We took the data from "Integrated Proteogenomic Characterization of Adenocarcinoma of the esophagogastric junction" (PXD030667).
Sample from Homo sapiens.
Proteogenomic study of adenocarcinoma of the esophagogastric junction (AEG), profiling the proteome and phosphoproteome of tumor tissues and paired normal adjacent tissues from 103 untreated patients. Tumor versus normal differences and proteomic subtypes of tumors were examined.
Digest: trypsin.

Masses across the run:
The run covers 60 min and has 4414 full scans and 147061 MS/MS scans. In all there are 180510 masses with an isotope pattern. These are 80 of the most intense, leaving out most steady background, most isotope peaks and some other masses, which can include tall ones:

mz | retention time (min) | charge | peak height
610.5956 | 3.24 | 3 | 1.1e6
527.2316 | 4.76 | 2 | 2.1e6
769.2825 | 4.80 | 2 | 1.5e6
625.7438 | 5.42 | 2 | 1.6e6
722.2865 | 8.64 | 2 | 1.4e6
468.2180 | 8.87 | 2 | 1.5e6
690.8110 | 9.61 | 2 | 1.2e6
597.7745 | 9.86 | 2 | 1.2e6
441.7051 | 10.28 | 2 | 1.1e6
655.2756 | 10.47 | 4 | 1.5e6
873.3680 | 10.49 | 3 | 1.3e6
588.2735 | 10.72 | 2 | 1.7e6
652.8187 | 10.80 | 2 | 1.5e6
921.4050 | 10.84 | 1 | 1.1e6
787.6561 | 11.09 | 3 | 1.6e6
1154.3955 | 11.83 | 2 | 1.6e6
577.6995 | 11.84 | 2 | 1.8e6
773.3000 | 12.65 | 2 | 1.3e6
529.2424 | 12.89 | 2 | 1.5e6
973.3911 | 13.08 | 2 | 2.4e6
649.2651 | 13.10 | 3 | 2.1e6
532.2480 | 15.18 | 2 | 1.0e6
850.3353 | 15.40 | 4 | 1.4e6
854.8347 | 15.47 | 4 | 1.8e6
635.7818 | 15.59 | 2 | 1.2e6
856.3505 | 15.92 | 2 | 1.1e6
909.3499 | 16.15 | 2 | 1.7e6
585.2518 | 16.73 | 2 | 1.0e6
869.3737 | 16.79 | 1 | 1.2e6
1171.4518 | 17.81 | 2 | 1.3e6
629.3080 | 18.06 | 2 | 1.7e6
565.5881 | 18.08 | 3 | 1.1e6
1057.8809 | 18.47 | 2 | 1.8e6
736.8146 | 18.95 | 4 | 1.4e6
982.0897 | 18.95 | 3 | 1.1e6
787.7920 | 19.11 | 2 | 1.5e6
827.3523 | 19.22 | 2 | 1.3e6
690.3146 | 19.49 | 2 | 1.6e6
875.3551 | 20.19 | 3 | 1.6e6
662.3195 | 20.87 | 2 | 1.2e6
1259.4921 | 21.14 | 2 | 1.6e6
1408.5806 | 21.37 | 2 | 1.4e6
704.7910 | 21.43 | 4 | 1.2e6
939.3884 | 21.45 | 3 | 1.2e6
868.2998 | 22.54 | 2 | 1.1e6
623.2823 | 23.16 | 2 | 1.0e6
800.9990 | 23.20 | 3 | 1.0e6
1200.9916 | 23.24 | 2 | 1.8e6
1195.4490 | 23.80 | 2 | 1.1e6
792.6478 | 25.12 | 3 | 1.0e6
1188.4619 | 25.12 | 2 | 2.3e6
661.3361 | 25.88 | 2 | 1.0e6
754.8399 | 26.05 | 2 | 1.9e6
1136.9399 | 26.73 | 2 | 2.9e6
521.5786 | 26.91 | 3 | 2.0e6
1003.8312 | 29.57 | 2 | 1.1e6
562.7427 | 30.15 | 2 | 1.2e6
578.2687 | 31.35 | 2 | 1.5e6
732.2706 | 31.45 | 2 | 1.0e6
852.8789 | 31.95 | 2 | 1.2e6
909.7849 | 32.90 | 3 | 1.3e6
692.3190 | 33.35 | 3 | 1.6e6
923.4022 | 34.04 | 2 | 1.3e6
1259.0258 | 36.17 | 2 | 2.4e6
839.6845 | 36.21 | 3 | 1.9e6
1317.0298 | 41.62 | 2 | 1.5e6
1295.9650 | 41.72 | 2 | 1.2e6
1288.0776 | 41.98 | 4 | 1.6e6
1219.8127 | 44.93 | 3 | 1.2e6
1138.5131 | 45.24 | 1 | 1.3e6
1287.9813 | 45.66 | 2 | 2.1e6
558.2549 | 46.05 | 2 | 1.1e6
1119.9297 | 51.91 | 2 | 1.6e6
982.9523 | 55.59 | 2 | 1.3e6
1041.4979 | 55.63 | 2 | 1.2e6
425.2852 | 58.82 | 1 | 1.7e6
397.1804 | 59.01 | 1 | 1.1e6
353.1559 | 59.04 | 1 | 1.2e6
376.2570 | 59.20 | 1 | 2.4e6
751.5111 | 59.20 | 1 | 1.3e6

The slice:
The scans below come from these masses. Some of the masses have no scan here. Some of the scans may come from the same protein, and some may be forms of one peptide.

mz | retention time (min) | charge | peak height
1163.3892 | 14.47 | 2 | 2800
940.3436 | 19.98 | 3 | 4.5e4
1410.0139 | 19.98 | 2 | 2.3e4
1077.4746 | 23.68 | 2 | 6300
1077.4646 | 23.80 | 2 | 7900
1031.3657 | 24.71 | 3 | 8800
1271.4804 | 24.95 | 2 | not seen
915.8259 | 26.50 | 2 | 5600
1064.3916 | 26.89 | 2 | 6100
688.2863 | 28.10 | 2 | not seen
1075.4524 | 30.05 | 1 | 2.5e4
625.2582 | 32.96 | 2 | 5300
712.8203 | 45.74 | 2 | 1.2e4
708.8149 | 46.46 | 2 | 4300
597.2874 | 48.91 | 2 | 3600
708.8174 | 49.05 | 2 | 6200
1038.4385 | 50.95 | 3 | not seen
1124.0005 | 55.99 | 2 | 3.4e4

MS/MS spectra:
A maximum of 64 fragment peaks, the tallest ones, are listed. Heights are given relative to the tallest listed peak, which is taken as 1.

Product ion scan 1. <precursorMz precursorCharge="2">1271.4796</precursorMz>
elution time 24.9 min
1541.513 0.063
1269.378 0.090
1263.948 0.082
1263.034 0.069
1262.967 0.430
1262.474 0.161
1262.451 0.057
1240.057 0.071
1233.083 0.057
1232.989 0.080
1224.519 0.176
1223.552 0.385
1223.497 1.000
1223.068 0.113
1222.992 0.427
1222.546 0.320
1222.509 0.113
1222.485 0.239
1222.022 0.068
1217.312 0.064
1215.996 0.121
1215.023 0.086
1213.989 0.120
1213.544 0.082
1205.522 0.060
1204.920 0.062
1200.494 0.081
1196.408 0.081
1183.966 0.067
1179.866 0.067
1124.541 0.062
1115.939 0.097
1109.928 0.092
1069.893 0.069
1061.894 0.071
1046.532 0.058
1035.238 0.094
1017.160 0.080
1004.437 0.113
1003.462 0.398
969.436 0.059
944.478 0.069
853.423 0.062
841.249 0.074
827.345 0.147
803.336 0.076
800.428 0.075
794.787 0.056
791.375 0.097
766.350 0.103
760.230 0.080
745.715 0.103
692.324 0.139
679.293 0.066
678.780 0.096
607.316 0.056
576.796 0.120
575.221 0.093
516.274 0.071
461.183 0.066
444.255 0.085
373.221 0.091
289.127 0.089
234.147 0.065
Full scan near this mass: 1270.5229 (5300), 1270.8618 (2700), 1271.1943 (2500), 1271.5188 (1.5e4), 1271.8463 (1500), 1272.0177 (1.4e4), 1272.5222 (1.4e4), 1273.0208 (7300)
First choice: EERPAEDGS[Phospho]DEEDPDSMEAPTR
P(correct): 0.60
Assignments:
1541.513 0.063 [none]
1269.378 0.090 [none]
1263.948 0.082 [none]
1263.034 0.069 [none]
1262.967 0.430 [prec-NH3++]
1262.474 0.161 [prec-H2O++]
1262.451 0.057 [none]
1240.057 0.071 [none]
1233.083 0.057 [none]
1232.989 0.080 [none]
1224.519 0.176 [none]
1223.552 0.385 [none]
1223.497 1.000 [prec-H3PO4++ 2nd isotope]
1223.068 0.113 [none]
1222.992 0.427 [prec-H3PO4++ isotope]
1222.546 0.320 [none]
1222.509 0.113 [none]
1222.485 0.239 [prec-H3PO4++]
1222.022 0.068 [none]
1217.312 0.064 [none]
1215.996 0.121 [none]
1215.023 0.086 [none]
1213.989 0.120 [none]
1213.544 0.082 [none]
1205.522 0.060 [none]
1204.920 0.062 [none]
1200.494 0.081 [none]
1196.408 0.081 [none]
1183.966 0.067 [none]
1179.866 0.067 [none]
1124.541 0.062 [none]
1115.939 0.097 [none]
1109.928 0.092 [none]
1069.893 0.069 [none]
1061.894 0.071 [none]
1046.532 0.058 [none]
1035.238 0.094 [none]
1017.160 0.080 [none]
1004.437 0.113 [none]
1003.462 0.398 [y9]
969.436 0.059 [none]
944.478 0.069 [none]
853.423 0.062 [none]
841.249 0.074 [none]
827.345 0.147 [b7]
803.336 0.076 [none]
800.428 0.075 [none]
794.787 0.056 [none]
791.375 0.097 [y7]
766.350 0.103 [none]
760.230 0.080 [none]
745.715 0.103 [none]
692.324 0.139 [none]
679.293 0.066 [none]
678.780 0.096 [none]
607.316 0.056 [none]
576.796 0.120 [none]
575.221 0.093 [none]
516.274 0.071 [none]
461.183 0.066 [none]
444.255 0.085 [y4]
373.221 0.091 [y3]
289.127 0.089 [none]
234.147 0.065 [none]

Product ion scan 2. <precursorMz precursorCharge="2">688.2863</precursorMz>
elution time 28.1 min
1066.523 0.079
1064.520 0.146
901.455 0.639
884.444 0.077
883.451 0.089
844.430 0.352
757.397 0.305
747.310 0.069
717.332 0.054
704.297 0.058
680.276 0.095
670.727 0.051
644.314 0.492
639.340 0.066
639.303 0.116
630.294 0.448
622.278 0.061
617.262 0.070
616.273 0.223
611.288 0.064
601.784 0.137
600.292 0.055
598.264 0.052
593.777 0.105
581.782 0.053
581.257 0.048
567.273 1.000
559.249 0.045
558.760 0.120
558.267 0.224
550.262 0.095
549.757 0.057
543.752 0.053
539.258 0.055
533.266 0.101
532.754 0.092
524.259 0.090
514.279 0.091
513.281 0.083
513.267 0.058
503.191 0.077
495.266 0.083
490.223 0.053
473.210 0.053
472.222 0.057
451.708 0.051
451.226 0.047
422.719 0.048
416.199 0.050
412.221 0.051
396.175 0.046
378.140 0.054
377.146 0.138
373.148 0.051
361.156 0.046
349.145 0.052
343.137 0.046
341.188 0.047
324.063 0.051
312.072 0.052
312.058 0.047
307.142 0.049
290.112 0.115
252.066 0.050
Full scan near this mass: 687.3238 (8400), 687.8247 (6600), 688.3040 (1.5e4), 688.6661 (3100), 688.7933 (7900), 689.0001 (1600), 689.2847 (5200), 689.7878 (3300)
First choice: GSS[Phospho]YGSLMTAHGK
P(correct): 0.90
Lower-ranked matches: GS[Phospho]SYGSLMTAHGK (prob. 0.05)
The site of the modification is ambiguous.
Assignments under the best match:
1066.523 0.079 [none]
1064.520 0.146 [y10]
901.455 0.639 [y9]
884.444 0.077 [y9-NH3]
883.451 0.089 [y9-H2O]
844.430 0.352 [y8]
757.397 0.305 [y7]
747.310 0.069 [none]
717.332 0.054 [none]
704.297 0.058 [none]
680.276 0.095 [none]
670.727 0.051 [none]
644.314 0.492 [y6]
639.340 0.066 [none]
639.303 0.116 [prec-H3PO4++]
630.294 0.448 [none]
622.278 0.061 [none]
617.262 0.070 [none]
616.273 0.223 [y11++]
611.288 0.064 [none]
601.784 0.137 [none]
600.292 0.055 [none]
598.264 0.052 [none]
593.777 0.105 [none]
581.782 0.053 [none]
581.257 0.048 [none]
567.273 1.000 [y11-H3PO4++]
559.249 0.045 [none]
558.760 0.120 [none]
558.267 0.224 [none]
550.262 0.095 [none]
549.757 0.057 [none]
543.752 0.053 [none]
539.258 0.055 [none]
533.266 0.101 [none]
532.754 0.092 [y10++]
524.259 0.090 [y10-NH3++]
514.279 0.091 [none]
513.281 0.083 [y5]
513.267 0.058 [none]
503.191 0.077 [none]
495.266 0.083 [y5-H2O]
490.223 0.053 [none]
473.210 0.053 [none]
472.222 0.057 [none]
451.708 0.051 [none]
451.226 0.047 [y9++]
422.719 0.048 [y8++]
416.199 0.050 [none]
412.221 0.051 [none]
396.175 0.046 [none]
378.140 0.054 [none]
377.146 0.138 [b4-H3PO4]
373.148 0.051 [none]
361.156 0.046 [none]
349.145 0.052 [none]
343.137 0.046 [none]
341.188 0.047 [y3]
324.063 0.051 [none]
312.072 0.052 [none]
312.058 0.047 [b3]
307.142 0.049 [none]
290.112 0.115 [none]
252.066 0.050 [none]

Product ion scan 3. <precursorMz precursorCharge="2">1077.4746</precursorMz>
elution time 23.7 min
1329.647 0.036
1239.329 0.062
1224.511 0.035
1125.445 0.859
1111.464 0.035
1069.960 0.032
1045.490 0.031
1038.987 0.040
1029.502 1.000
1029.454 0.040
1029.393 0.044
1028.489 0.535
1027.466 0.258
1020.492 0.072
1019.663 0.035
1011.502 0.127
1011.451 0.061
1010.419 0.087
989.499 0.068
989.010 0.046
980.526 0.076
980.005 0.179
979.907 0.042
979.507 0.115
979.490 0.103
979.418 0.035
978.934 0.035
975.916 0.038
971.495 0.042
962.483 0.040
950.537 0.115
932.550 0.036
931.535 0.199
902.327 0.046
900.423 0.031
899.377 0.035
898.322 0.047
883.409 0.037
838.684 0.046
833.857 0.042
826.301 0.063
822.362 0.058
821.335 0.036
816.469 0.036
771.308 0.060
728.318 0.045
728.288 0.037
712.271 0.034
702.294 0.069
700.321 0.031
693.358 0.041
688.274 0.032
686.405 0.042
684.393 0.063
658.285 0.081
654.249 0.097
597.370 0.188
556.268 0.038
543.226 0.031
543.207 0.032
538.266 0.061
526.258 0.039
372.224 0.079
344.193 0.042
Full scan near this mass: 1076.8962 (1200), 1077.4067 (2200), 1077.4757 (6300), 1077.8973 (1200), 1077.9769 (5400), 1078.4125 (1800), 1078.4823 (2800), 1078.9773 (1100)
First choice: KQST[Phospho]EGDALDPPAS[Phospho]PKPAGK
P(correct): 0.50
Lower-ranked matches: KQS[Phospho]TEGDALDPPAS[Phospho]PKPAGK (prob. 0.40)
The site of the modification is ambiguous.
Assignments under the best match:
1329.647 0.036 [none]
1239.329 0.062 [none]
1224.511 0.035 [none]
1125.445 0.859 [b10]
1111.464 0.035 [none]
1069.960 0.032 [none]
1045.490 0.031 [none]
1038.987 0.040 [none]
1029.502 1.000 [none]
1029.454 0.040 [none]
1029.393 0.044 [none]
1028.489 0.535 [prec-H3PO4++]
1027.466 0.258 [b10-H3PO4]
1020.492 0.072 [none]
1019.663 0.035 [none]
1011.502 0.127 [y10-H2O]
1011.451 0.061 [none]
1010.419 0.087 [b9]
989.499 0.068 [none]
989.010 0.046 [none]
980.526 0.076 [none]
980.005 0.179 [none]
979.907 0.042 [none]
979.507 0.115 [none]
979.490 0.103 [none]
979.418 0.035 [none]
978.934 0.035 [none]
975.916 0.038 [b18++]
971.495 0.042 [none]
962.483 0.040 [none]
950.537 0.115 [none]
932.550 0.036 [none]
931.535 0.199 [y10-H3PO4]
902.327 0.046 [none]
900.423 0.031 [y18-H3PO4++]
899.377 0.035 [none]
898.322 0.047 [none]
883.409 0.037 [none]
838.684 0.046 [none]
833.857 0.042 [none]
826.301 0.063 [b7]
822.362 0.058 [none]
821.335 0.036 [none]
816.469 0.036 [none]
771.308 0.060 [none]
728.318 0.045 [b7-H3PO4]
728.288 0.037 [none]
712.271 0.034 [none]
702.294 0.069 [none]
700.321 0.031 [none]
693.358 0.041 [none]
688.274 0.032 [none]
686.405 0.042 [none]
684.393 0.063 [none]
658.285 0.081 [none]
654.249 0.097 [b5]
597.370 0.188 [y6]
556.268 0.038 [b5-H3PO4]
543.226 0.031 [none]
543.207 0.032 [none]
538.266 0.061 [none]
526.258 0.039 [none]
372.224 0.079 [y4]
344.193 0.042 [b3]

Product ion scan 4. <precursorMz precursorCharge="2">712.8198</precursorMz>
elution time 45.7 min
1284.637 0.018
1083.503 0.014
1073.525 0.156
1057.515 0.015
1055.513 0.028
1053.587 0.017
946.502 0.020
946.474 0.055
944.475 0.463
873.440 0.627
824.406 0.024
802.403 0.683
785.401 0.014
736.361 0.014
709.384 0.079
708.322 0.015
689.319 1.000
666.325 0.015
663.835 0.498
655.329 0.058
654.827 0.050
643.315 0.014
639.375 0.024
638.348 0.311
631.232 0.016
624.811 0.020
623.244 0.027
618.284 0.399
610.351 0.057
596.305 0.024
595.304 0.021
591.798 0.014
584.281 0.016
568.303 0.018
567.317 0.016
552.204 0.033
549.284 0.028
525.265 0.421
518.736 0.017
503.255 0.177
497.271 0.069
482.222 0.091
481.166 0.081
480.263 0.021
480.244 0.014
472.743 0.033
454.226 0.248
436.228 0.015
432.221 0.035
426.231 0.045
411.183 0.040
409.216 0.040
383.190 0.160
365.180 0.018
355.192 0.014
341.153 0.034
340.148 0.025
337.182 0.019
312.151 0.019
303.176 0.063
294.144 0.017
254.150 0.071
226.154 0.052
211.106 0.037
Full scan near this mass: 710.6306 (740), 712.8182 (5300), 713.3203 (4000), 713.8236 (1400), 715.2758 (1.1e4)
First choice: AS[Phospho]LEAAIADAEQR
P(correct): 0.99
Assignments:
1284.637 0.018 [none]
1083.503 0.014 [none]
1073.525 0.156 [y10]
1057.515 0.015 [none]
1055.513 0.028 [y10-H2O]
1053.587 0.017 [none]
946.502 0.020 [none]
946.474 0.055 [none]
944.475 0.463 [y9]
873.440 0.627 [y8]
824.406 0.024 [b9-H3PO4]
802.403 0.683 [y7]
785.401 0.014 [none]
736.361 0.014 [none]
709.384 0.079 [b8-H3PO4]
708.322 0.015 [none]
689.319 1.000 [y6]
666.325 0.015 [none]
663.835 0.498 [prec-H3PO4++]
655.329 0.058 [none]
654.827 0.050 [none]
643.315 0.014 [none]
639.375 0.024 [none]
638.348 0.311 [b7-H3PO4]
631.232 0.016 [none]
624.811 0.020 [none]
623.244 0.027 [b6]
618.284 0.399 [y5]
610.351 0.057 [none]
596.305 0.024 [none]
595.304 0.021 [none]
591.798 0.014 [none]
584.281 0.016 [none]
568.303 0.018 [none]
567.317 0.016 [none]
552.204 0.033 [b5]
549.284 0.028 [none]
525.265 0.421 [b6-H3PO4]
518.736 0.017 [none]
503.255 0.177 [y4]
497.271 0.069 [none]
482.222 0.091 [none]
481.166 0.081 [b4]
480.263 0.021 [none]
480.244 0.014 [none]
472.743 0.033 [y9++]
454.226 0.248 [b5-H3PO4]
436.228 0.015 [none]
432.221 0.035 [y3]
426.231 0.045 [none]
411.183 0.040 [none]
409.216 0.040 [none]
383.190 0.160 [b4-H3PO4]
365.180 0.018 [none]
355.192 0.014 [none]
341.153 0.034 [none]
340.148 0.025 [none]
337.182 0.019 [none]
312.151 0.019 [none]
303.176 0.063 [y2]
294.144 0.017 [none]
254.150 0.071 [b3-H3PO4]
226.154 0.052 [none]
211.106 0.037 [none]

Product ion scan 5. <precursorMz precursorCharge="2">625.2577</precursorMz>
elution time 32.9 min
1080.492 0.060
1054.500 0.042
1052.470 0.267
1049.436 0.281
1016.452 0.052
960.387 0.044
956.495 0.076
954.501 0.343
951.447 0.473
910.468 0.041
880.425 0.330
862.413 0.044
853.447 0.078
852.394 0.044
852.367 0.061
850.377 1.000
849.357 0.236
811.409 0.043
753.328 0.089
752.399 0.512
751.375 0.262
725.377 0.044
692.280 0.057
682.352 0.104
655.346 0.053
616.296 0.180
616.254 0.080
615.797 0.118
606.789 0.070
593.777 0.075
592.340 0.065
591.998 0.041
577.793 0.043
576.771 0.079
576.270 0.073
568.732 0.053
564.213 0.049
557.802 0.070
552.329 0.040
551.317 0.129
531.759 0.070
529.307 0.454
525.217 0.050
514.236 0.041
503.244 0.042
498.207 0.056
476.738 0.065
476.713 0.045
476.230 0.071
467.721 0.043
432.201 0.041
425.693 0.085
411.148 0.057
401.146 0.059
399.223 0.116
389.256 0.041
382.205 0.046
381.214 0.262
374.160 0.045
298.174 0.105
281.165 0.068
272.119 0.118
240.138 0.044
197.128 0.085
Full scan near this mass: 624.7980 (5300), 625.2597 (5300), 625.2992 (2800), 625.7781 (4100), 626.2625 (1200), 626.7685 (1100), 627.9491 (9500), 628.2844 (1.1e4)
First choice: AEAES[Phospho]MYQIK
P(correct): 0.99
Assignments:
1080.492 0.060 [y9-H3PO4]
1054.500 0.042 [none]
1052.470 0.267 [none]
1049.436 0.281 [y8]
1016.452 0.052 [none]
960.387 0.044 [y7-H2O]
956.495 0.076 [none]
954.501 0.343 [none]
951.447 0.473 [y8-H3PO4]
910.468 0.041 [none]
880.425 0.330 [y7-H3PO4]
862.413 0.044 [none]
853.447 0.078 [none]
852.394 0.044 [none]
852.367 0.061 [none]
850.377 1.000 [none]
849.357 0.236 [y6]
811.409 0.043 [none]
753.328 0.089 [none]
752.399 0.512 [none]
751.375 0.262 [y6-H3PO4]
725.377 0.044 [none]
692.280 0.057 [none]
682.352 0.104 [y5]
655.346 0.053 [none]
616.296 0.180 [none]
616.254 0.080 [prec-H2O++]
615.797 0.118 [none]
606.789 0.070 [none]
593.777 0.075 [none]
592.340 0.065 [none]
591.998 0.041 [none]
577.793 0.043 [none]
576.771 0.079 [prec-H3PO4++ isotope]
576.270 0.073 [prec-H3PO4++]
568.732 0.053 [none]
564.213 0.049 [none]
557.802 0.070 [none]
552.329 0.040 [none]
551.317 0.129 [y4]
531.759 0.070 [none]
529.307 0.454 [none]
525.217 0.050 [y8++]
514.236 0.041 [none]
503.244 0.042 [none]
498.207 0.056 [none]
476.738 0.065 [none]
476.713 0.045 [none]
476.230 0.071 [y8-H3PO4++]
467.721 0.043 [none]
432.201 0.041 [none]
425.693 0.085 [none]
411.148 0.057 [none]
401.146 0.059 [none]
399.223 0.116 [none]
389.256 0.041 [none]
382.205 0.046 [none]
381.214 0.262 [none]
374.160 0.045 [none]
298.174 0.105 [none]
281.165 0.068 [none]
272.119 0.118 [b3]
240.138 0.044 [none]
197.128 0.085 [none]

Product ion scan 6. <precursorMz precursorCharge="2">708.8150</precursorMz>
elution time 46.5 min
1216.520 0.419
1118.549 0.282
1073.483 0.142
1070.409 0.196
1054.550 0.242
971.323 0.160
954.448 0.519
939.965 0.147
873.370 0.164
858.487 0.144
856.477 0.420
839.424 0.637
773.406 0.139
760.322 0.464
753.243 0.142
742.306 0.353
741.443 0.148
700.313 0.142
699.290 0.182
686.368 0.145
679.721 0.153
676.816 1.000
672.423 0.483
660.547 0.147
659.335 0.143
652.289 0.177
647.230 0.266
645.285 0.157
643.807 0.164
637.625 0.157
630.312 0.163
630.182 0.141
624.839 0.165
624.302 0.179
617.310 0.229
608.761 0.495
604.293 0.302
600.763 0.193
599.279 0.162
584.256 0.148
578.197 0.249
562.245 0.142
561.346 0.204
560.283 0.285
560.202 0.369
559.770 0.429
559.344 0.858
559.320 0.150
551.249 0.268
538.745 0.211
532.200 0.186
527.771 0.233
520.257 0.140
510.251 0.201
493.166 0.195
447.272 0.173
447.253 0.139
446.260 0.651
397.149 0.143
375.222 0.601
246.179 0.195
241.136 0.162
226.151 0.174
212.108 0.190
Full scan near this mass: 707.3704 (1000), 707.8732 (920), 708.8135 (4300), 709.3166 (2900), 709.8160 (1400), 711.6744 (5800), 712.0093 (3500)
First choice: SLDM[Oxidation]DS[Phospho]IIAEVK
P(correct): 0.99
Assignments:
1216.520 0.419 [y10]
1118.549 0.282 [y10-H3PO4]
1073.483 0.142 [b10-H3PO4]
1070.409 0.196 [none]
1054.550 0.242 [none]
971.323 0.160 [none]
954.448 0.519 [y8]
939.965 0.147 [none]
873.370 0.164 [none]
858.487 0.144 [none]
856.477 0.420 [y8-H3PO4]
839.424 0.637 [y7]
773.406 0.139 [none]
760.322 0.464 [b7-H3PO4]
753.243 0.142 [none]
742.306 0.353 [none]
741.443 0.148 [y7-H3PO4]
700.313 0.142 [prec-NH3++]
699.290 0.182 [none]
686.368 0.145 [none]
679.721 0.153 [none]
676.816 1.000 [prec-CH4SO++]
672.423 0.483 [y6]
660.547 0.147 [none]
659.335 0.143 [none]
652.289 0.177 [none]
647.230 0.266 [b6-H3PO4]
645.285 0.157 [none]
643.807 0.164 [none]
637.625 0.157 [none]
630.312 0.163 [none]
630.182 0.141 [none]
624.839 0.165 [none]
624.302 0.179 [none]
617.310 0.229 [none]
608.761 0.495 [y10++]
604.293 0.302 [none]
600.763 0.193 [none]
599.279 0.162 [none]
584.256 0.148 [none]
578.197 0.249 [none]
562.245 0.142 [none]
561.346 0.204 [none]
560.283 0.285 [none]
560.202 0.369 [b5-H2O]
559.770 0.429 [y10-H3PO4++]
559.344 0.858 [y5]
559.320 0.150 [none]
551.249 0.268 [y9++]
538.745 0.211 [none]
532.200 0.186 [none]
527.771 0.233 [none]
520.257 0.140 [none]
510.251 0.201 [none]
493.166 0.195 [none]
447.272 0.173 [none]
447.253 0.139 [none]
446.260 0.651 [y4]
397.149 0.143 [none]
375.222 0.601 [y3]
246.179 0.195 [y2]
241.136 0.162 [none]
226.151 0.174 [none]
212.108 0.190 [none]

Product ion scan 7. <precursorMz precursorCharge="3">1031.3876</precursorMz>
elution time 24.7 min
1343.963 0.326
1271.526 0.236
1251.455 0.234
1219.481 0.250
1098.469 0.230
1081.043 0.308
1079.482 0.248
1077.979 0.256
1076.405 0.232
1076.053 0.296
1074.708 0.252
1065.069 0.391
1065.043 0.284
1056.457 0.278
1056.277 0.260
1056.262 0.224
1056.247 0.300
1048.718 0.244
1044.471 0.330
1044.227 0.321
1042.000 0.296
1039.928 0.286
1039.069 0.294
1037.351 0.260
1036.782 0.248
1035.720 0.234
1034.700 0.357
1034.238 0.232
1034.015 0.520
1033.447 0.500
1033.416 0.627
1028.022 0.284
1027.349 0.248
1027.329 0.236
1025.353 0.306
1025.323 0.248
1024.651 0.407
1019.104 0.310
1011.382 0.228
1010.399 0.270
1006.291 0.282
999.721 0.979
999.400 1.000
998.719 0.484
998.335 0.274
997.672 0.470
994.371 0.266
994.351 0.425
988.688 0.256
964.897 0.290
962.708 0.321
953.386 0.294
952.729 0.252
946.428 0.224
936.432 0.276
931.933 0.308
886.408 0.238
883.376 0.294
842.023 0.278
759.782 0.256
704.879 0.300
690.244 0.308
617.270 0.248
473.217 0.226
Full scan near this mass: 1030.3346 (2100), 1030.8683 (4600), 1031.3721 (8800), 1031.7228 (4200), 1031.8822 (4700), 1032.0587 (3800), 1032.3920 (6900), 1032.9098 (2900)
First choice: DRTC[Carbamidomethyl]EERPAEDGS[Phospho]DEEDPDSM[Oxidation]EAPTR isolated at M+2
P(correct): 0.15
Lower-ranked matches: DRTC[Carbamidomethyl]EERPAEDGSDEEDPDS[Phospho]M[Oxidation]EAPTR isolated at M+2 (prob. 0.10); DRTC[Carbamidomethyl]EERPAEDGSDEEDPDSM[Oxidation]EAPT[Phospho]R isolated at M+2 (prob. 0.10)
The site of the modification is ambiguous.
Assignments under the best match:
1343.963 0.326 [none]
1271.526 0.236 [none]
1251.455 0.234 [none]
1219.481 0.250 [none]
1098.469 0.230 [b9-NH3]
1081.043 0.308 [none]
1079.482 0.248 [none]
1077.979 0.256 [none]
1076.405 0.232 [none]
1076.053 0.296 [none]
1074.708 0.252 [none]
1065.069 0.391 [none]
1065.043 0.284 [none]
1056.457 0.278 [none]
1056.277 0.260 [none]
1056.262 0.224 [none]
1056.247 0.300 [none]
1048.718 0.244 [none]
1044.471 0.330 [b8]
1044.227 0.321 [none]
1042.000 0.296 [none]
1039.928 0.286 [none]
1039.069 0.294 [none]
1037.351 0.260 [none]
1036.782 0.248 [none]
1035.720 0.234 [none]
1034.700 0.357 [none]
1034.238 0.232 [none]
1034.015 0.520 [none]
1033.447 0.500 [none]
1033.416 0.627 [none]
1028.022 0.284 [none]
1027.349 0.248 [b17-H2O++]
1027.329 0.236 [none]
1025.353 0.306 [none]
1025.323 0.248 [none]
1024.651 0.407 [none]
1019.104 0.310 [none]
1011.382 0.228 [none]
1010.399 0.270 [none]
1006.291 0.282 [none]
999.721 0.979 [none]
999.400 1.000 [none]
998.719 0.484 [none]
998.335 0.274 [none]
997.672 0.470 [none]
994.371 0.266 [none]
994.351 0.425 [none]
988.688 0.256 [none]
964.897 0.290 [none]
962.708 0.321 [none]
953.386 0.294 [none]
952.729 0.252 [none]
946.428 0.224 [none]
936.432 0.276 [none]
931.933 0.308 [none]
886.408 0.238 [none]
883.376 0.294 [none]
842.023 0.278 [none]
759.782 0.256 [none]
704.879 0.300 [none]
690.244 0.308 [none]
617.270 0.248 [none]
473.217 0.226 [none]

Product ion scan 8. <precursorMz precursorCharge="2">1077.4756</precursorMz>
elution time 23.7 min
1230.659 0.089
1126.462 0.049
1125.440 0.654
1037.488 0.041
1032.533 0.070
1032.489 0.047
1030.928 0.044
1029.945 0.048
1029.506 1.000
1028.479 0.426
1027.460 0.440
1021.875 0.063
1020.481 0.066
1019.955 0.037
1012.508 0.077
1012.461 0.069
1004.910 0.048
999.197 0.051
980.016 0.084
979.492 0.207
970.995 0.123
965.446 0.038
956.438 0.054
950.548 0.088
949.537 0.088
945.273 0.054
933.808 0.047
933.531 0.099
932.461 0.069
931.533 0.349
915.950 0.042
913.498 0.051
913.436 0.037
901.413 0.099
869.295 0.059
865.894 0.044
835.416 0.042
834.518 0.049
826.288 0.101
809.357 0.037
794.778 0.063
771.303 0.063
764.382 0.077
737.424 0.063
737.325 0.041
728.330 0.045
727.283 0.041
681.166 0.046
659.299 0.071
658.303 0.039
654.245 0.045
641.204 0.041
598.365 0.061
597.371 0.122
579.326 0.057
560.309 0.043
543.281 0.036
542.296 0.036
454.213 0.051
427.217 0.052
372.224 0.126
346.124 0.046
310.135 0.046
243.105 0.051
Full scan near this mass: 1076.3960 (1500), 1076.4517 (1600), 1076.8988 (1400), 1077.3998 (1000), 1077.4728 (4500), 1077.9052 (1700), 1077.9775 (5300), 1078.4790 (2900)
First choice: KQS[Phospho]TEGDALDPPAS[Phospho]PKPAGK
P(correct): 0.80
Lower-ranked matches: KQST[Phospho]EGDALDPPAS[Phospho]PKPAGK (prob. 0.10)
The site of the modification is ambiguous.
Assignments under the best match:
1230.659 0.089 [none]
1126.462 0.049 [none]
1125.440 0.654 [b10]
1037.488 0.041 [none]
1032.533 0.070 [none]
1032.489 0.047 [none]
1030.928 0.044 [none]
1029.945 0.048 [none]
1029.506 1.000 [y10]
1028.479 0.426 [prec-H3PO4++]
1027.460 0.440 [b10-H3PO4]
1021.875 0.063 [none]
1020.481 0.066 [none]
1019.955 0.037 [none]
1012.508 0.077 [none]
1012.461 0.069 [none]
1004.910 0.048 [y19-NH3++]
999.197 0.051 [none]
980.016 0.084 [none]
979.492 0.207 [none]
970.995 0.123 [none]
965.446 0.038 [none]
956.438 0.054 [none]
950.548 0.088 [none]
949.537 0.088 [none]
945.273 0.054 [none]
933.808 0.047 [none]
933.531 0.099 [none]
932.461 0.069 [y9]
931.533 0.349 [y10-H3PO4]
915.950 0.042 [none]
913.498 0.051 [none]
913.436 0.037 [none]
901.413 0.099 [none]
869.295 0.059 [none]
865.894 0.044 [y17++]
835.416 0.042 [y8]
834.518 0.049 [none]
826.288 0.101 [b7]
809.357 0.037 [none]
794.778 0.063 [none]
771.303 0.063 [none]
764.382 0.077 [y7]
737.424 0.063 [y8-H3PO4]
737.325 0.041 [none]
728.330 0.045 [b7-H3PO4]
727.283 0.041 [none]
681.166 0.046 [none]
659.299 0.071 [none]
658.303 0.039 [none]
654.245 0.045 [b5]
641.204 0.041 [none]
598.365 0.061 [none]
597.371 0.122 [y6]
579.326 0.057 [none]
560.309 0.043 [none]
543.281 0.036 [none]
542.296 0.036 [none]
454.213 0.051 [none]
427.217 0.052 [none]
372.224 0.126 [y4]
346.124 0.046 [none]
310.135 0.046 [none]
243.105 0.051 [none]

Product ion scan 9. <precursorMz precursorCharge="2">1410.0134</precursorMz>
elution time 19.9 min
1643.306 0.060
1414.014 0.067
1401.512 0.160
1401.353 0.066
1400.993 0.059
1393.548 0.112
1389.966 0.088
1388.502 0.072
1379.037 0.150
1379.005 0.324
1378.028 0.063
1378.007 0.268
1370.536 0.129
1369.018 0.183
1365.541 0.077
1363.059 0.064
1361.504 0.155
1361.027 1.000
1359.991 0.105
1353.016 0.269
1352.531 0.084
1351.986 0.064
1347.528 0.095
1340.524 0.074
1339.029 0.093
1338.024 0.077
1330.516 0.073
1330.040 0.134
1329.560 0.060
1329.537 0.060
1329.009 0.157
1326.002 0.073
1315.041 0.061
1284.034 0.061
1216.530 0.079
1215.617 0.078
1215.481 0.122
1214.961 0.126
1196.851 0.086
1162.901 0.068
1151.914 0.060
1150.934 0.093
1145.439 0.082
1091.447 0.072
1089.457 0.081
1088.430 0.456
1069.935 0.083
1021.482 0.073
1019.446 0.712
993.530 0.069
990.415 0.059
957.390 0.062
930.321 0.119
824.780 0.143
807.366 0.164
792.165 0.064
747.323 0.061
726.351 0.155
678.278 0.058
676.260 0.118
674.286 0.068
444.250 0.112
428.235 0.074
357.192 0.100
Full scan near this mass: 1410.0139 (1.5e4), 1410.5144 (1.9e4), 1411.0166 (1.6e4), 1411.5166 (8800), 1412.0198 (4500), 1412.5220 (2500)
First choice: TC[Carbamidomethyl]EERPAEDGS[Phospho]DEEDPDSM[Oxidation]EAPTR
P(correct): 0.90
Assignments:
1643.306 0.060 [none]
1414.014 0.067 [none]
1401.512 0.160 [prec-NH3++]
1401.353 0.066 [none]
1400.993 0.059 [prec-H2O++]
1393.548 0.112 [none]
1389.966 0.088 [none]
1388.502 0.072 [none]
1379.037 0.150 [none]
1379.005 0.324 [none]
1378.028 0.063 [none]
1378.007 0.268 [none]
1370.536 0.129 [none]
1369.018 0.183 [none]
1365.541 0.077 [none]
1363.059 0.064 [none]
1361.504 0.155 [none]
1361.027 1.000 [prec-H3PO4++]
1359.991 0.105 [none]
1353.016 0.269 [none]
1352.531 0.084 [none]
1351.986 0.064 [none]
1347.528 0.095 [none]
1340.524 0.074 [none]
1339.029 0.093 [none]
1338.024 0.077 [none]
1330.516 0.073 [none]
1330.040 0.134 [none]
1329.560 0.060 [none]
1329.537 0.060 [none]
1329.009 0.157 [none]
1326.002 0.073 [none]
1315.041 0.061 [none]
1284.034 0.061 [none]
1216.530 0.079 [none]
1215.617 0.078 [none]
1215.481 0.122 [none]
1214.961 0.126 [y21++]
1196.851 0.086 [none]
1162.901 0.068 [none]
1151.914 0.060 [none]
1150.934 0.093 [none]
1145.439 0.082 [b10]
1091.447 0.072 [none]
1089.457 0.081 [none]
1088.430 0.456 [b9]
1069.935 0.083 [none]
1021.482 0.073 [none]
1019.446 0.712 [y9]
993.530 0.069 [none]
990.415 0.059 [none]
957.390 0.062 [none]
930.321 0.119 [none]
824.780 0.143 [none]
807.366 0.164 [y7]
792.165 0.064 [none]
747.323 0.061 [none]
726.351 0.155 [none]
678.278 0.058 [none]
676.260 0.118 [b5]
674.286 0.068 [none]
444.250 0.112 [y4]
428.235 0.074 [none]
357.192 0.100 [none]

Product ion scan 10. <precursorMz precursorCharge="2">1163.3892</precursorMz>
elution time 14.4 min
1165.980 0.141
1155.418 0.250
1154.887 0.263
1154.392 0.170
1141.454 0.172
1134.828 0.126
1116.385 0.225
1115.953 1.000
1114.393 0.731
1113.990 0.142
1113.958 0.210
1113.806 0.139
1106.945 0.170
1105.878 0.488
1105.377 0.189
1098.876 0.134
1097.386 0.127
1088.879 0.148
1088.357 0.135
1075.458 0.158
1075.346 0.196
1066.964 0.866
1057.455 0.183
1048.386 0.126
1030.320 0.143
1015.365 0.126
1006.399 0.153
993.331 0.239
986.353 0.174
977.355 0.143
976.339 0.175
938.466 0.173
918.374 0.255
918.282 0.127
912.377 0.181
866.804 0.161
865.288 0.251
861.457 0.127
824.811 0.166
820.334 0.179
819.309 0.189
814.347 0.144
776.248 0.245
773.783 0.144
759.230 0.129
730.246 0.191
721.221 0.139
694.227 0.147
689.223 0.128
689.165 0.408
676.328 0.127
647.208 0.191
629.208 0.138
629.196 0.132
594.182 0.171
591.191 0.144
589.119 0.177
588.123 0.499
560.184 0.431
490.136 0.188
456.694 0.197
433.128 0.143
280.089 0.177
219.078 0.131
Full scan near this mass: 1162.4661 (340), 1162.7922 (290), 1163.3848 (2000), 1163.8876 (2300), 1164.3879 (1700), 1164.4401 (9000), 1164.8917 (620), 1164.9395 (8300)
First choice: EEGEDSM[Oxidation]AQEEKEETGDDS[Phospho]D
P(correct): 0.75
Lower-ranked matches: EEGEDSM[Oxidation]AQEEKEET[Phospho]GDDSD (prob. 0.15)
The site of the modification is ambiguous.
Assignments under the best match:
1165.980 0.141 [none]
1155.418 0.250 [none]
1154.887 0.263 [prec-H2O++ isotope]
1154.392 0.170 [prec-H2O++]
1141.454 0.172 [none]
1134.828 0.126 [none]
1116.385 0.225 [none]
1115.953 1.000 [none]
1114.393 0.731 [prec-H3PO4++]
1113.990 0.142 [none]
1113.958 0.210 [none]
1113.806 0.139 [none]
1106.945 0.170 [none]
1105.878 0.488 [none]
1105.377 0.189 [none]
1098.876 0.134 [y19++]
1097.386 0.127 [none]
1088.879 0.148 [none]
1088.357 0.135 [b19-NH3++]
1075.458 0.158 [none]
1075.346 0.196 [y9]
1066.964 0.866 [none]
1057.455 0.183 [none]
1048.386 0.126 [none]
1030.320 0.143 [none]
1015.365 0.126 [none]
1006.399 0.153 [none]
993.331 0.239 [none]
986.353 0.174 [none]
977.355 0.143 [none]
976.339 0.175 [none]
938.466 0.173 [none]
918.374 0.255 [none]
918.282 0.127 [none]
912.377 0.181 [none]
866.804 0.161 [none]
865.288 0.251 [b8]
861.457 0.127 [none]
824.811 0.166 [none]
820.334 0.179 [none]
819.309 0.189 [b14++]
814.347 0.144 [none]
776.248 0.245 [none]
773.783 0.144 [none]
759.230 0.129 [none]
730.246 0.191 [none]
721.221 0.139 [none]
694.227 0.147 [none]
689.223 0.128 [none]
689.165 0.408 [y6]
676.328 0.127 [none]
647.208 0.191 [none]
629.208 0.138 [b6-H2O]
629.196 0.132 [none]
594.182 0.171 [y10-NH3++]
591.191 0.144 [y6-H3PO4]
589.119 0.177 [none]
588.123 0.499 [y5]
560.184 0.431 [b5]
490.136 0.188 [y5-H3PO4]
456.694 0.197 [none]
433.128 0.143 [none]
280.089 0.177 [none]
219.078 0.131 [none]

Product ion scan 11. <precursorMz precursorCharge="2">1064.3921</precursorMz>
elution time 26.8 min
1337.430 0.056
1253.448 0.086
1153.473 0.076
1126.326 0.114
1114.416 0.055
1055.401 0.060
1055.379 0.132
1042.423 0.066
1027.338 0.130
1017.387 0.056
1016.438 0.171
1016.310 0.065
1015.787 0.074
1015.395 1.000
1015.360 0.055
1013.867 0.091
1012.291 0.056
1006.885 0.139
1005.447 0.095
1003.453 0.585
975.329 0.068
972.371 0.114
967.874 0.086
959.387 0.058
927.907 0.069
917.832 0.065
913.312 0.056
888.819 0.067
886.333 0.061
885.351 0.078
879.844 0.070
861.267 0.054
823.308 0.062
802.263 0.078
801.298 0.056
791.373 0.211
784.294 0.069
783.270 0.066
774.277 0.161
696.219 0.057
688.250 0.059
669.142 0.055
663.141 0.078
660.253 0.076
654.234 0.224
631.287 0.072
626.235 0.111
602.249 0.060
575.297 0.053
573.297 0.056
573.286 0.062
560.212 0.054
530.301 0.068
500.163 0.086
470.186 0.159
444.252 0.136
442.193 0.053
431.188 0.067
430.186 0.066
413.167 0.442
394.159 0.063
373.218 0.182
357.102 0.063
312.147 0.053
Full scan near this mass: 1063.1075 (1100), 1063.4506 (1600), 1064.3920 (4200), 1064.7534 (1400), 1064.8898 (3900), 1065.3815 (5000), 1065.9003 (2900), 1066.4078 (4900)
First choice: PAEDGS[Phospho]DEEDPDSMEAPTR
P(correct): 0.99
Assignments:
1337.430 0.056 [none]
1253.448 0.086 [none]
1153.473 0.076 [none]
1126.326 0.114 [none]
1114.416 0.055 [none]
1055.401 0.060 [none]
1055.379 0.132 [prec-H2O++]
1042.423 0.066 [none]
1027.338 0.130 [b10-H3PO4]
1017.387 0.056 [none]
1016.438 0.171 [none]
1016.310 0.065 [none]
1015.787 0.074 [none]
1015.395 1.000 [prec-H3PO4++]
1015.360 0.055 [none]
1013.867 0.091 [none]
1012.291 0.056 [none]
1006.885 0.139 [none]
1005.447 0.095 [none]
1003.453 0.585 [y9]
975.329 0.068 [none]
972.371 0.114 [none]
967.874 0.086 [none]
959.387 0.058 [none]
927.907 0.069 [none]
917.832 0.065 [none]
913.312 0.056 [none]
888.819 0.067 [none]
886.333 0.061 [none]
885.351 0.078 [none]
879.844 0.070 [none]
861.267 0.054 [none]
823.308 0.062 [none]
802.263 0.078 [none]
801.298 0.056 [none]
791.373 0.211 [y7]
784.294 0.069 [none]
783.270 0.066 [b8-H3PO4]
774.277 0.161 [none]
696.219 0.057 [none]
688.250 0.059 [none]
669.142 0.055 [none]
663.141 0.078 [none]
660.253 0.076 [none]
654.234 0.224 [b7-H3PO4]
631.287 0.072 [none]
626.235 0.111 [none]
602.249 0.060 [none]
575.297 0.053 [none]
573.297 0.056 [y5]
573.286 0.062 [none]
560.212 0.054 [none]
530.301 0.068 [none]
500.163 0.086 [none]
470.186 0.159 [b5]
444.252 0.136 [y4]
442.193 0.053 [a5]
431.188 0.067 [none]
430.186 0.066 [none]
413.167 0.442 [b4]
394.159 0.063 [none]
373.218 0.182 [y3]
357.102 0.063 [none]
312.147 0.053 [none]

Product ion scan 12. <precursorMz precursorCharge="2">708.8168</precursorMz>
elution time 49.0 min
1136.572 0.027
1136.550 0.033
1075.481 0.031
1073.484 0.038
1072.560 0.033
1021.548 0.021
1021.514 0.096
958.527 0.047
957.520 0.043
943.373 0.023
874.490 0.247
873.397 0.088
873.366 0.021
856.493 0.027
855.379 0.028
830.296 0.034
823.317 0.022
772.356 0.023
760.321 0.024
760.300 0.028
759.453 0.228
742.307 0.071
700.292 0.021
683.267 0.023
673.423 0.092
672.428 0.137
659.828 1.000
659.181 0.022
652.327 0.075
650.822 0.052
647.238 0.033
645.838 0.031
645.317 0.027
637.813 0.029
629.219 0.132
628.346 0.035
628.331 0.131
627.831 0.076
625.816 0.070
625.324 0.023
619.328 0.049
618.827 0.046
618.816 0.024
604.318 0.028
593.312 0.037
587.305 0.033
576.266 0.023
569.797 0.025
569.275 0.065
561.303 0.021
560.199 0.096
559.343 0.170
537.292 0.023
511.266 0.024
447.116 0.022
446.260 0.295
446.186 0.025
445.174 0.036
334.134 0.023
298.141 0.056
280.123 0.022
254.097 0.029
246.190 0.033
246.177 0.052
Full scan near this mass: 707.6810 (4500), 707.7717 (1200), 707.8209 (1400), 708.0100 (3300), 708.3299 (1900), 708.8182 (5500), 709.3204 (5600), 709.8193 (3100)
Same precursor as scan 6, but 3 min later. A modification may sit on another residue here, which would move the fragments between the two sites. Recurring here: that scan's y2, y4, y5 and y6.
First choice: S[Phospho]LDM[Oxidation]DSIIAEVK
P(correct): 0.99
Assignments:
1136.572 0.027 [none]
1136.550 0.033 [y10]
1075.481 0.031 [none]
1073.484 0.038 [b10-H3PO4]
1072.560 0.033 [none]
1021.548 0.021 [none]
1021.514 0.096 [y9]
958.527 0.047 [y9-CH4SO isotope]
957.520 0.043 [y9-CH4SO]
943.373 0.023 [none]
874.490 0.247 [y8]
873.397 0.088 [b8-H3PO4]
873.366 0.021 [none]
856.493 0.027 [y8-H2O]
855.379 0.028 [none]
830.296 0.034 [none]
823.317 0.022 [none]
772.356 0.023 [none]
760.321 0.024 [b7-H3PO4]
760.300 0.028 [none]
759.453 0.228 [y7]
742.307 0.071 [none]
700.292 0.021 [none]
683.267 0.023 [none]
673.423 0.092 [none]
672.428 0.137 [y6]
659.828 1.000 [prec-H3PO4++]
659.181 0.022 [none]
652.327 0.075 [none]
650.822 0.052 [none]
647.238 0.033 [b6-H3PO4]
645.838 0.031 [none]
645.317 0.027 [none]
637.813 0.029 [none]
629.219 0.132 [none]
628.346 0.035 [none]
628.331 0.131 [none]
627.831 0.076 [none]
625.816 0.070 [none]
625.324 0.023 [y11++]
619.328 0.049 [none]
618.827 0.046 [none]
618.816 0.024 [none]
604.318 0.028 [none]
593.312 0.037 [none]
587.305 0.033 [none]
576.266 0.023 [none]
569.797 0.025 [none]
569.275 0.065 [none]
561.303 0.021 [none]
560.199 0.096 [b5-H3PO4]
559.343 0.170 [y5]
537.292 0.023 [none]
511.266 0.024 [y9++]
447.116 0.022 [none]
446.260 0.295 [y4]
446.186 0.025 [none]
445.174 0.036 [b4-H3PO4]
334.134 0.023 [none]
298.141 0.056 [b3-H3PO4]
280.123 0.022 [none]
254.097 0.029 [none]
246.190 0.033 [none]
246.177 0.052 [y2]

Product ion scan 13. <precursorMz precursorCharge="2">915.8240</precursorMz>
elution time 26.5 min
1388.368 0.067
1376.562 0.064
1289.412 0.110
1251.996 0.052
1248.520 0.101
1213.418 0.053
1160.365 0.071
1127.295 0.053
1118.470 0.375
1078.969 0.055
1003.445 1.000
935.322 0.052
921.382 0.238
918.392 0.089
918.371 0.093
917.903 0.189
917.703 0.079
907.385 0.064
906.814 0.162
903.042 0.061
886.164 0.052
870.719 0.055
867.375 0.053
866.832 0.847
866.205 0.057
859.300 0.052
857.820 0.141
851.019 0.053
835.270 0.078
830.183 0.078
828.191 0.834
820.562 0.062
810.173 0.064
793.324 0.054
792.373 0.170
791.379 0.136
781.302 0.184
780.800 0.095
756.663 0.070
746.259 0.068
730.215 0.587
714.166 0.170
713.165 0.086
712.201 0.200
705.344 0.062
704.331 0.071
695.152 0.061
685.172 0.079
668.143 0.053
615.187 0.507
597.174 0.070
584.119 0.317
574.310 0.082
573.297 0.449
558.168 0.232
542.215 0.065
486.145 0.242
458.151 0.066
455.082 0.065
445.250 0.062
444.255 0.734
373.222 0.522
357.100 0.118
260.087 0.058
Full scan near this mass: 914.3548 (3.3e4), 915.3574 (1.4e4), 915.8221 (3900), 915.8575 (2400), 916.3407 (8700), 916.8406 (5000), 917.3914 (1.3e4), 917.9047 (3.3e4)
Relative to scan 11, the neutral mass is about 297.14 Da lighter. Recurring here: that scan's y3, y4, y5, y7 and y9.
First choice: DGS[Phospho]DEEDPDSMEAPTR
P(correct): 0.99
Assignments:
1388.368 0.067 [none]
1376.562 0.064 [y12]
1289.412 0.110 [b12-H3PO4]
1251.996 0.052 [none]
1248.520 0.101 [none]
1213.418 0.053 [none]
1160.365 0.071 [b11-H3PO4]
1127.295 0.053 [b10]
1118.470 0.375 [y10]
1078.969 0.055 [none]
1003.445 1.000 [y9]
935.322 0.052 [none]
921.382 0.238 [none]
918.392 0.089 [none]
918.371 0.093 [none]
917.903 0.189 [none]
917.703 0.079 [none]
907.385 0.064 [none]
906.814 0.162 [prec-H2O++]
903.042 0.061 [none]
886.164 0.052 [none]
870.719 0.055 [none]
867.375 0.053 [none]
866.832 0.847 [prec-H3PO4++]
866.205 0.057 [none]
859.300 0.052 [none]
857.820 0.141 [none]
851.019 0.053 [none]
835.270 0.078 [none]
830.183 0.078 [none]
828.191 0.834 [b7]
820.562 0.062 [none]
810.173 0.064 [b7-H2O]
793.324 0.054 [none]
792.373 0.170 [none]
791.379 0.136 [y7]
781.302 0.184 [none]
780.800 0.095 [y14-H3PO4++]
756.663 0.070 [none]
746.259 0.068 [none]
730.215 0.587 [b7-H3PO4]
714.166 0.170 [none]
713.165 0.086 [b6]
712.201 0.200 [none]
705.344 0.062 [none]
704.331 0.071 [y6]
695.152 0.061 [b6-H2O]
685.172 0.079 [a6]
668.143 0.053 [none]
615.187 0.507 [b6-H3PO4]
597.174 0.070 [none]
584.119 0.317 [b5]
574.310 0.082 [none]
573.297 0.449 [y5]
558.168 0.232 [none]
542.215 0.065 [none]
486.145 0.242 [b5-H3PO4]
458.151 0.066 [none]
455.082 0.065 [b4]
445.250 0.062 [none]
444.255 0.734 [y4]
373.222 0.522 [y3]
357.100 0.118 [b4-H3PO4]
260.087 0.058 [none]

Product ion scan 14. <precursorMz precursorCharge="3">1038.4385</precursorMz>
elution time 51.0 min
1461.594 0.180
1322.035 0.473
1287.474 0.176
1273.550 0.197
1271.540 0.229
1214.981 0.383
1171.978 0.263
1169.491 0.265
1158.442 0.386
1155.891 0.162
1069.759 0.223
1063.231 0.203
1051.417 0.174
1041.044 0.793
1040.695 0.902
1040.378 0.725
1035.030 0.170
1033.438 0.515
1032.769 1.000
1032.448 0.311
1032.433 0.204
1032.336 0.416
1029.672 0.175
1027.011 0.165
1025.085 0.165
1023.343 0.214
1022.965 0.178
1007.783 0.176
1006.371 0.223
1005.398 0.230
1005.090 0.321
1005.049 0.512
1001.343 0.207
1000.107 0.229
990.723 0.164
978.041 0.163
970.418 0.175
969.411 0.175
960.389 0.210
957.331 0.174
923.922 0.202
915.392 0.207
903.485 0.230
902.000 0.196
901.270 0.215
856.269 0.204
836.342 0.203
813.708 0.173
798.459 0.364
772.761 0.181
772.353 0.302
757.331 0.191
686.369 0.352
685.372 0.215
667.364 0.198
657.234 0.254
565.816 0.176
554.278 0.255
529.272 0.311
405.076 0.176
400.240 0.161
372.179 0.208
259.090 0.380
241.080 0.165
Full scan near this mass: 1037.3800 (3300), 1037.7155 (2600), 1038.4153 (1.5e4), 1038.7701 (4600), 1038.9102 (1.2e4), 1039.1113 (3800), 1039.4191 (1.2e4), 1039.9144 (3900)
First choice: EELVTILEEEEESS[Phospho]KEEEEDQEPQR
P(correct): 0.50
Lower-ranked matches: EELVTILEEEEES[Phospho]SKEEEEDQEPQR (prob. 0.40)
The site of the modification is ambiguous.
Assignments under the best match:
1461.594 0.180 [b24-NH3++]
1322.035 0.473 [y21++]
1287.474 0.176 [none]
1273.550 0.197 [none]
1271.540 0.229 [y20++]
1214.981 0.383 [y19++]
1171.978 0.263 [none]
1169.491 0.265 [none]
1158.442 0.386 [y18++]
1155.891 0.162 [none]
1069.759 0.223 [none]
1063.231 0.203 [none]
1051.417 0.174 [none]
1041.044 0.793 [none]
1040.695 0.902 [none]
1040.378 0.725 [none]
1035.030 0.170 [none]
1033.438 0.515 [b17-H2O++]
1032.769 1.000 [prec-NH3+++]
1032.448 0.311 [prec-H2O+++]
1032.433 0.204 [none]
1032.336 0.416 [none]
1029.672 0.175 [none]
1027.011 0.165 [none]
1025.085 0.165 [none]
1023.343 0.214 [none]
1022.965 0.178 [none]
1007.783 0.176 [none]
1006.371 0.223 [none]
1005.398 0.230 [none]
1005.090 0.321 [none]
1005.049 0.512 [none]
1001.343 0.207 [none]
1000.107 0.229 [none]
990.723 0.164 [none]
978.041 0.163 [none]
970.418 0.175 [none]
969.411 0.175 [b16-NH3++]
960.389 0.210 [none]
957.331 0.174 [none]
923.922 0.202 [none]
915.392 0.207 [none]
903.485 0.230 [none]
902.000 0.196 [none]
901.270 0.215 [none]
856.269 0.204 [none]
836.342 0.203 [none]
813.708 0.173 [none]
798.459 0.364 [b7]
772.761 0.181 [none]
772.353 0.302 [y6]
757.331 0.191 [none]
686.369 0.352 [none]
685.372 0.215 [b6]
667.364 0.198 [b6-H2O]
657.234 0.254 [none]
565.816 0.176 [none]
554.278 0.255 [b5-H2O]
529.272 0.311 [y4]
405.076 0.176 [none]
400.240 0.161 [none]
372.179 0.208 [b3]
259.090 0.380 [b2]
241.080 0.165 [b2-H2O]

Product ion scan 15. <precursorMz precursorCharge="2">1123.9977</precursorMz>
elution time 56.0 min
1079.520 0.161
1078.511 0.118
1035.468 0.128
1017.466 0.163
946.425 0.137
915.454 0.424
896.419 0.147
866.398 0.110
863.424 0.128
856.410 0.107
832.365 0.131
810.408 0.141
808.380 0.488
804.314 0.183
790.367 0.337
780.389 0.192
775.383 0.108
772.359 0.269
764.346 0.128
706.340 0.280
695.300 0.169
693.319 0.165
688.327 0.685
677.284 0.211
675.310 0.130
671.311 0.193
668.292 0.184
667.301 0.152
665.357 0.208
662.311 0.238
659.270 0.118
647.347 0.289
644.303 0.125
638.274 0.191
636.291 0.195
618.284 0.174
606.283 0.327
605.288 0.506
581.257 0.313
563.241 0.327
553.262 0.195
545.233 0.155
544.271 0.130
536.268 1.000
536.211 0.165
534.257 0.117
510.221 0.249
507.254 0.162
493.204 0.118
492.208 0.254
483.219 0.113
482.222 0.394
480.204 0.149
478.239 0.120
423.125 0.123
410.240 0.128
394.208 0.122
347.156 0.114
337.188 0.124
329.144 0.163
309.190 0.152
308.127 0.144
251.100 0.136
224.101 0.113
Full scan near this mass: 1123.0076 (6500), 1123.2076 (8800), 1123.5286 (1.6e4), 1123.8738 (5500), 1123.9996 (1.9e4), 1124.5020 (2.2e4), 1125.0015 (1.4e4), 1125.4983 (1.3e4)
First choice: TTSGYAGGLSSAYGGLTS[Phospho]PGLSY
P(correct): 0.85
Assignments:
1079.520 0.161 [none]
1078.511 0.118 [none]
1035.468 0.128 [b12-H2O]
1017.466 0.163 [none]
946.425 0.137 [none]
915.454 0.424 [none]
896.419 0.147 [none]
866.398 0.110 [none]
863.424 0.128 [none]
856.410 0.107 [none]
832.365 0.131 [none]
810.408 0.141 [none]
808.380 0.488 [b9]
804.314 0.183 [y7]
790.367 0.337 [b9-H2O]
780.389 0.192 [a9]
775.383 0.108 [none]
772.359 0.269 [none]
764.346 0.128 [none]
706.340 0.280 [y7-H3PO4]
695.300 0.169 [b8]
693.319 0.165 [none]
688.327 0.685 [none]
677.284 0.211 [b8-H2O]
675.310 0.130 [none]
671.311 0.193 [none]
668.292 0.184 [none]
667.301 0.152 [a8]
665.357 0.208 [none]
662.311 0.238 [none]
659.270 0.118 [none]
647.347 0.289 [none]
644.303 0.125 [none]
638.274 0.191 [b7]
636.291 0.195 [none]
618.284 0.174 [none]
606.283 0.327 [none]
605.288 0.506 [y6-H3PO4]
581.257 0.313 [b6]
563.241 0.327 [b6-H2O]
553.262 0.195 [a6]
545.233 0.155 [none]
544.271 0.130 [none]
536.268 1.000 [y5]
536.211 0.165 [none]
534.257 0.117 [none]
510.221 0.249 [b5]
507.254 0.162 [none]
493.204 0.118 [none]
492.208 0.254 [b5-H2O]
483.219 0.113 [none]
482.222 0.394 [a5]
480.204 0.149 [none]
478.239 0.120 [none]
423.125 0.123 [internal TS[Phospho]PG]
410.240 0.128 [none]
394.208 0.122 [none]
347.156 0.114 [b4]
337.188 0.124 [none]
329.144 0.163 [b4-H2O]
309.190 0.152 [none]
308.127 0.144 [none]
251.100 0.136 [y2-H2O]
224.101 0.113 [none]

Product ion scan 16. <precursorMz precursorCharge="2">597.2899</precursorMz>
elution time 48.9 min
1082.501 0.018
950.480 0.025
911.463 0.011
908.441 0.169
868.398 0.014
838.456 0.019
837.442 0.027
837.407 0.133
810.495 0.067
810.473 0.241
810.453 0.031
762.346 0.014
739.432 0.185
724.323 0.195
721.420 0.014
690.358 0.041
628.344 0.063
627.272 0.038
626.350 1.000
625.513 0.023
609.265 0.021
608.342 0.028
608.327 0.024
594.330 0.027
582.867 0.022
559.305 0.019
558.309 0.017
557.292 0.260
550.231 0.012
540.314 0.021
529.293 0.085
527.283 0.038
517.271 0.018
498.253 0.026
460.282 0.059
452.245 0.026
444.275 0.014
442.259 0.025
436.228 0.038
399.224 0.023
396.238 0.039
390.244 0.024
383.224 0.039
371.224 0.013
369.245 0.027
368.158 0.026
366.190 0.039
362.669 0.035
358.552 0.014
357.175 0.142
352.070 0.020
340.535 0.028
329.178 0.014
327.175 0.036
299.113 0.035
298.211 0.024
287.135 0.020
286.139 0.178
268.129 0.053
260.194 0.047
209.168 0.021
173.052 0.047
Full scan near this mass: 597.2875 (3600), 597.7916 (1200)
First choice: DGLALPS[Phospho]AELK
P(correct): 0.99
Assignments:
1082.501 0.018 [none]
950.480 0.025 [none]
911.463 0.011 [none]
908.441 0.169 [y8]
868.398 0.014 [none]
838.456 0.019 [none]
837.442 0.027 [none]
837.407 0.133 [y7]
810.495 0.067 [none]
810.473 0.241 [y8-H3PO4]
810.453 0.031 [none]
762.346 0.014 [none]
739.432 0.185 [y7-H3PO4]
724.323 0.195 [y6]
721.420 0.014 [none]
690.358 0.041 [none]
628.344 0.063 [none]
627.272 0.038 [y5]
626.350 1.000 [y6-H3PO4]
625.513 0.023 [none]
609.265 0.021 [y5-H2O]
608.342 0.028 [none]
608.327 0.024 [none]
594.330 0.027 [none]
582.867 0.022 [none]
559.305 0.019 [none]
558.309 0.017 [none]
557.292 0.260 [none]
550.231 0.012 [none]
540.314 0.021 [none]
529.293 0.085 [y5-H3PO4]
527.283 0.038 [none]
517.271 0.018 [none]
498.253 0.026 [none]
460.282 0.059 [y4]
452.245 0.026 [b5-H2O]
444.275 0.014 [none]
442.259 0.025 [y4-H2O]
436.228 0.038 [none]
399.224 0.023 [none]
396.238 0.039 [none]
390.244 0.024 [none]
383.224 0.039 [none]
371.224 0.013 [y3-H2O]
369.245 0.027 [none]
368.158 0.026 [none]
366.190 0.039 [none]
362.669 0.035 [y6++]
358.552 0.014 [none]
357.175 0.142 [b4]
352.070 0.020 [none]
340.535 0.028 [none]
329.178 0.014 [a4]
327.175 0.036 [none]
299.113 0.035 [none]
298.211 0.024 [internal LAL]
287.135 0.020 [none]
286.139 0.178 [b3]
268.129 0.053 [b3-H2O]
260.194 0.047 [y2]
209.168 0.021 [none]
173.052 0.047 [b2]

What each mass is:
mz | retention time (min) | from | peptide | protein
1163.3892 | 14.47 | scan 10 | EEGEDSM[Oxidation]AQEEKEETGDDS[Phospho]D (site uncertain) | WDR55
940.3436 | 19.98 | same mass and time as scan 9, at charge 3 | TC[Carbamidomethyl]EERPAEDGS[Phospho]DEEDPDSM[Oxidation]EAPTR | WDR55
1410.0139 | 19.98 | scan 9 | TC[Carbamidomethyl]EERPAEDGS[Phospho]DEEDPDSM[Oxidation]EAPTR | WDR55
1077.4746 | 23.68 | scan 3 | KQST[Phospho]EGDALDPPAS[Phospho]PKPAGK (site uncertain) | ARID5A
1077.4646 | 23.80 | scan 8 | KQS[Phospho]TEGDALDPPAS[Phospho]PKPAGK (site uncertain) | ARID5A
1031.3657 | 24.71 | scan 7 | DRTC[Carbamidomethyl]EERPAEDGS[Phospho]DEEDPDSM[Oxidation]EAPTR isolated at M+2 (only a guess) | WDR55, if the peptide is right
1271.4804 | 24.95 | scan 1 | EERPAEDGS[Phospho]DEEDPDSMEAPTR (uncertain) | WDR55, if the peptide is right
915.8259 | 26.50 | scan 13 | DGS[Phospho]DEEDPDSMEAPTR | WDR55
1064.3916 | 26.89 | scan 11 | PAEDGS[Phospho]DEEDPDSMEAPTR | WDR55
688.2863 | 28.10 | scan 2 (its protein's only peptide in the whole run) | GSS[Phospho]YGSLMTAHGK (site uncertain) | NPR2 (rests on one peptide)
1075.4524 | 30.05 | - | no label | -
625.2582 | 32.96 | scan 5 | AEAES[Phospho]MYQIK | KRT8 (or a close relative)
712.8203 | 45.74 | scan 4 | AS[Phospho]LEAAIADAEQR | KRT8 (or a close relative)
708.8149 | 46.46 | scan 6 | SLDM[Oxidation]DS[Phospho]IIAEVK | KRT8 (or a close relative)
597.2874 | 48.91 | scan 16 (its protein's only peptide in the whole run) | DGLALPS[Phospho]AELK | COL6A3 (rests on one peptide)
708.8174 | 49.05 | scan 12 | S[Phospho]LDM[Oxidation]DSIIAEVK | KRT8 (or a close relative)
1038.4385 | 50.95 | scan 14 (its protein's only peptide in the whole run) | EELVTILEEEEESS[Phospho]KEEEEDQEPQR (site uncertain) | ERICH4 (rests on one peptide)
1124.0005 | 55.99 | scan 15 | TTSGYAGGLSSAYGGLTS[Phospho]PGLSY | KRT8 (or a close relative)

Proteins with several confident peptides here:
- Scans 4, 5, 6, 12 and 15: 4 peptides of Keratin, type II cytoskeletal 8 (KRT8, P05787). These scans cover residues 253-264, 276-285, 329-341 and 415-437 of its 483 residues.
- Scans 9, 10, 11 and 13: 4 peptides of WD repeat-containing protein 55 (WDR55, Q9H6Y2). These scans cover residues 4-27 and 364-383 of its 383 residues. Scans 1 and 7 may belong here too.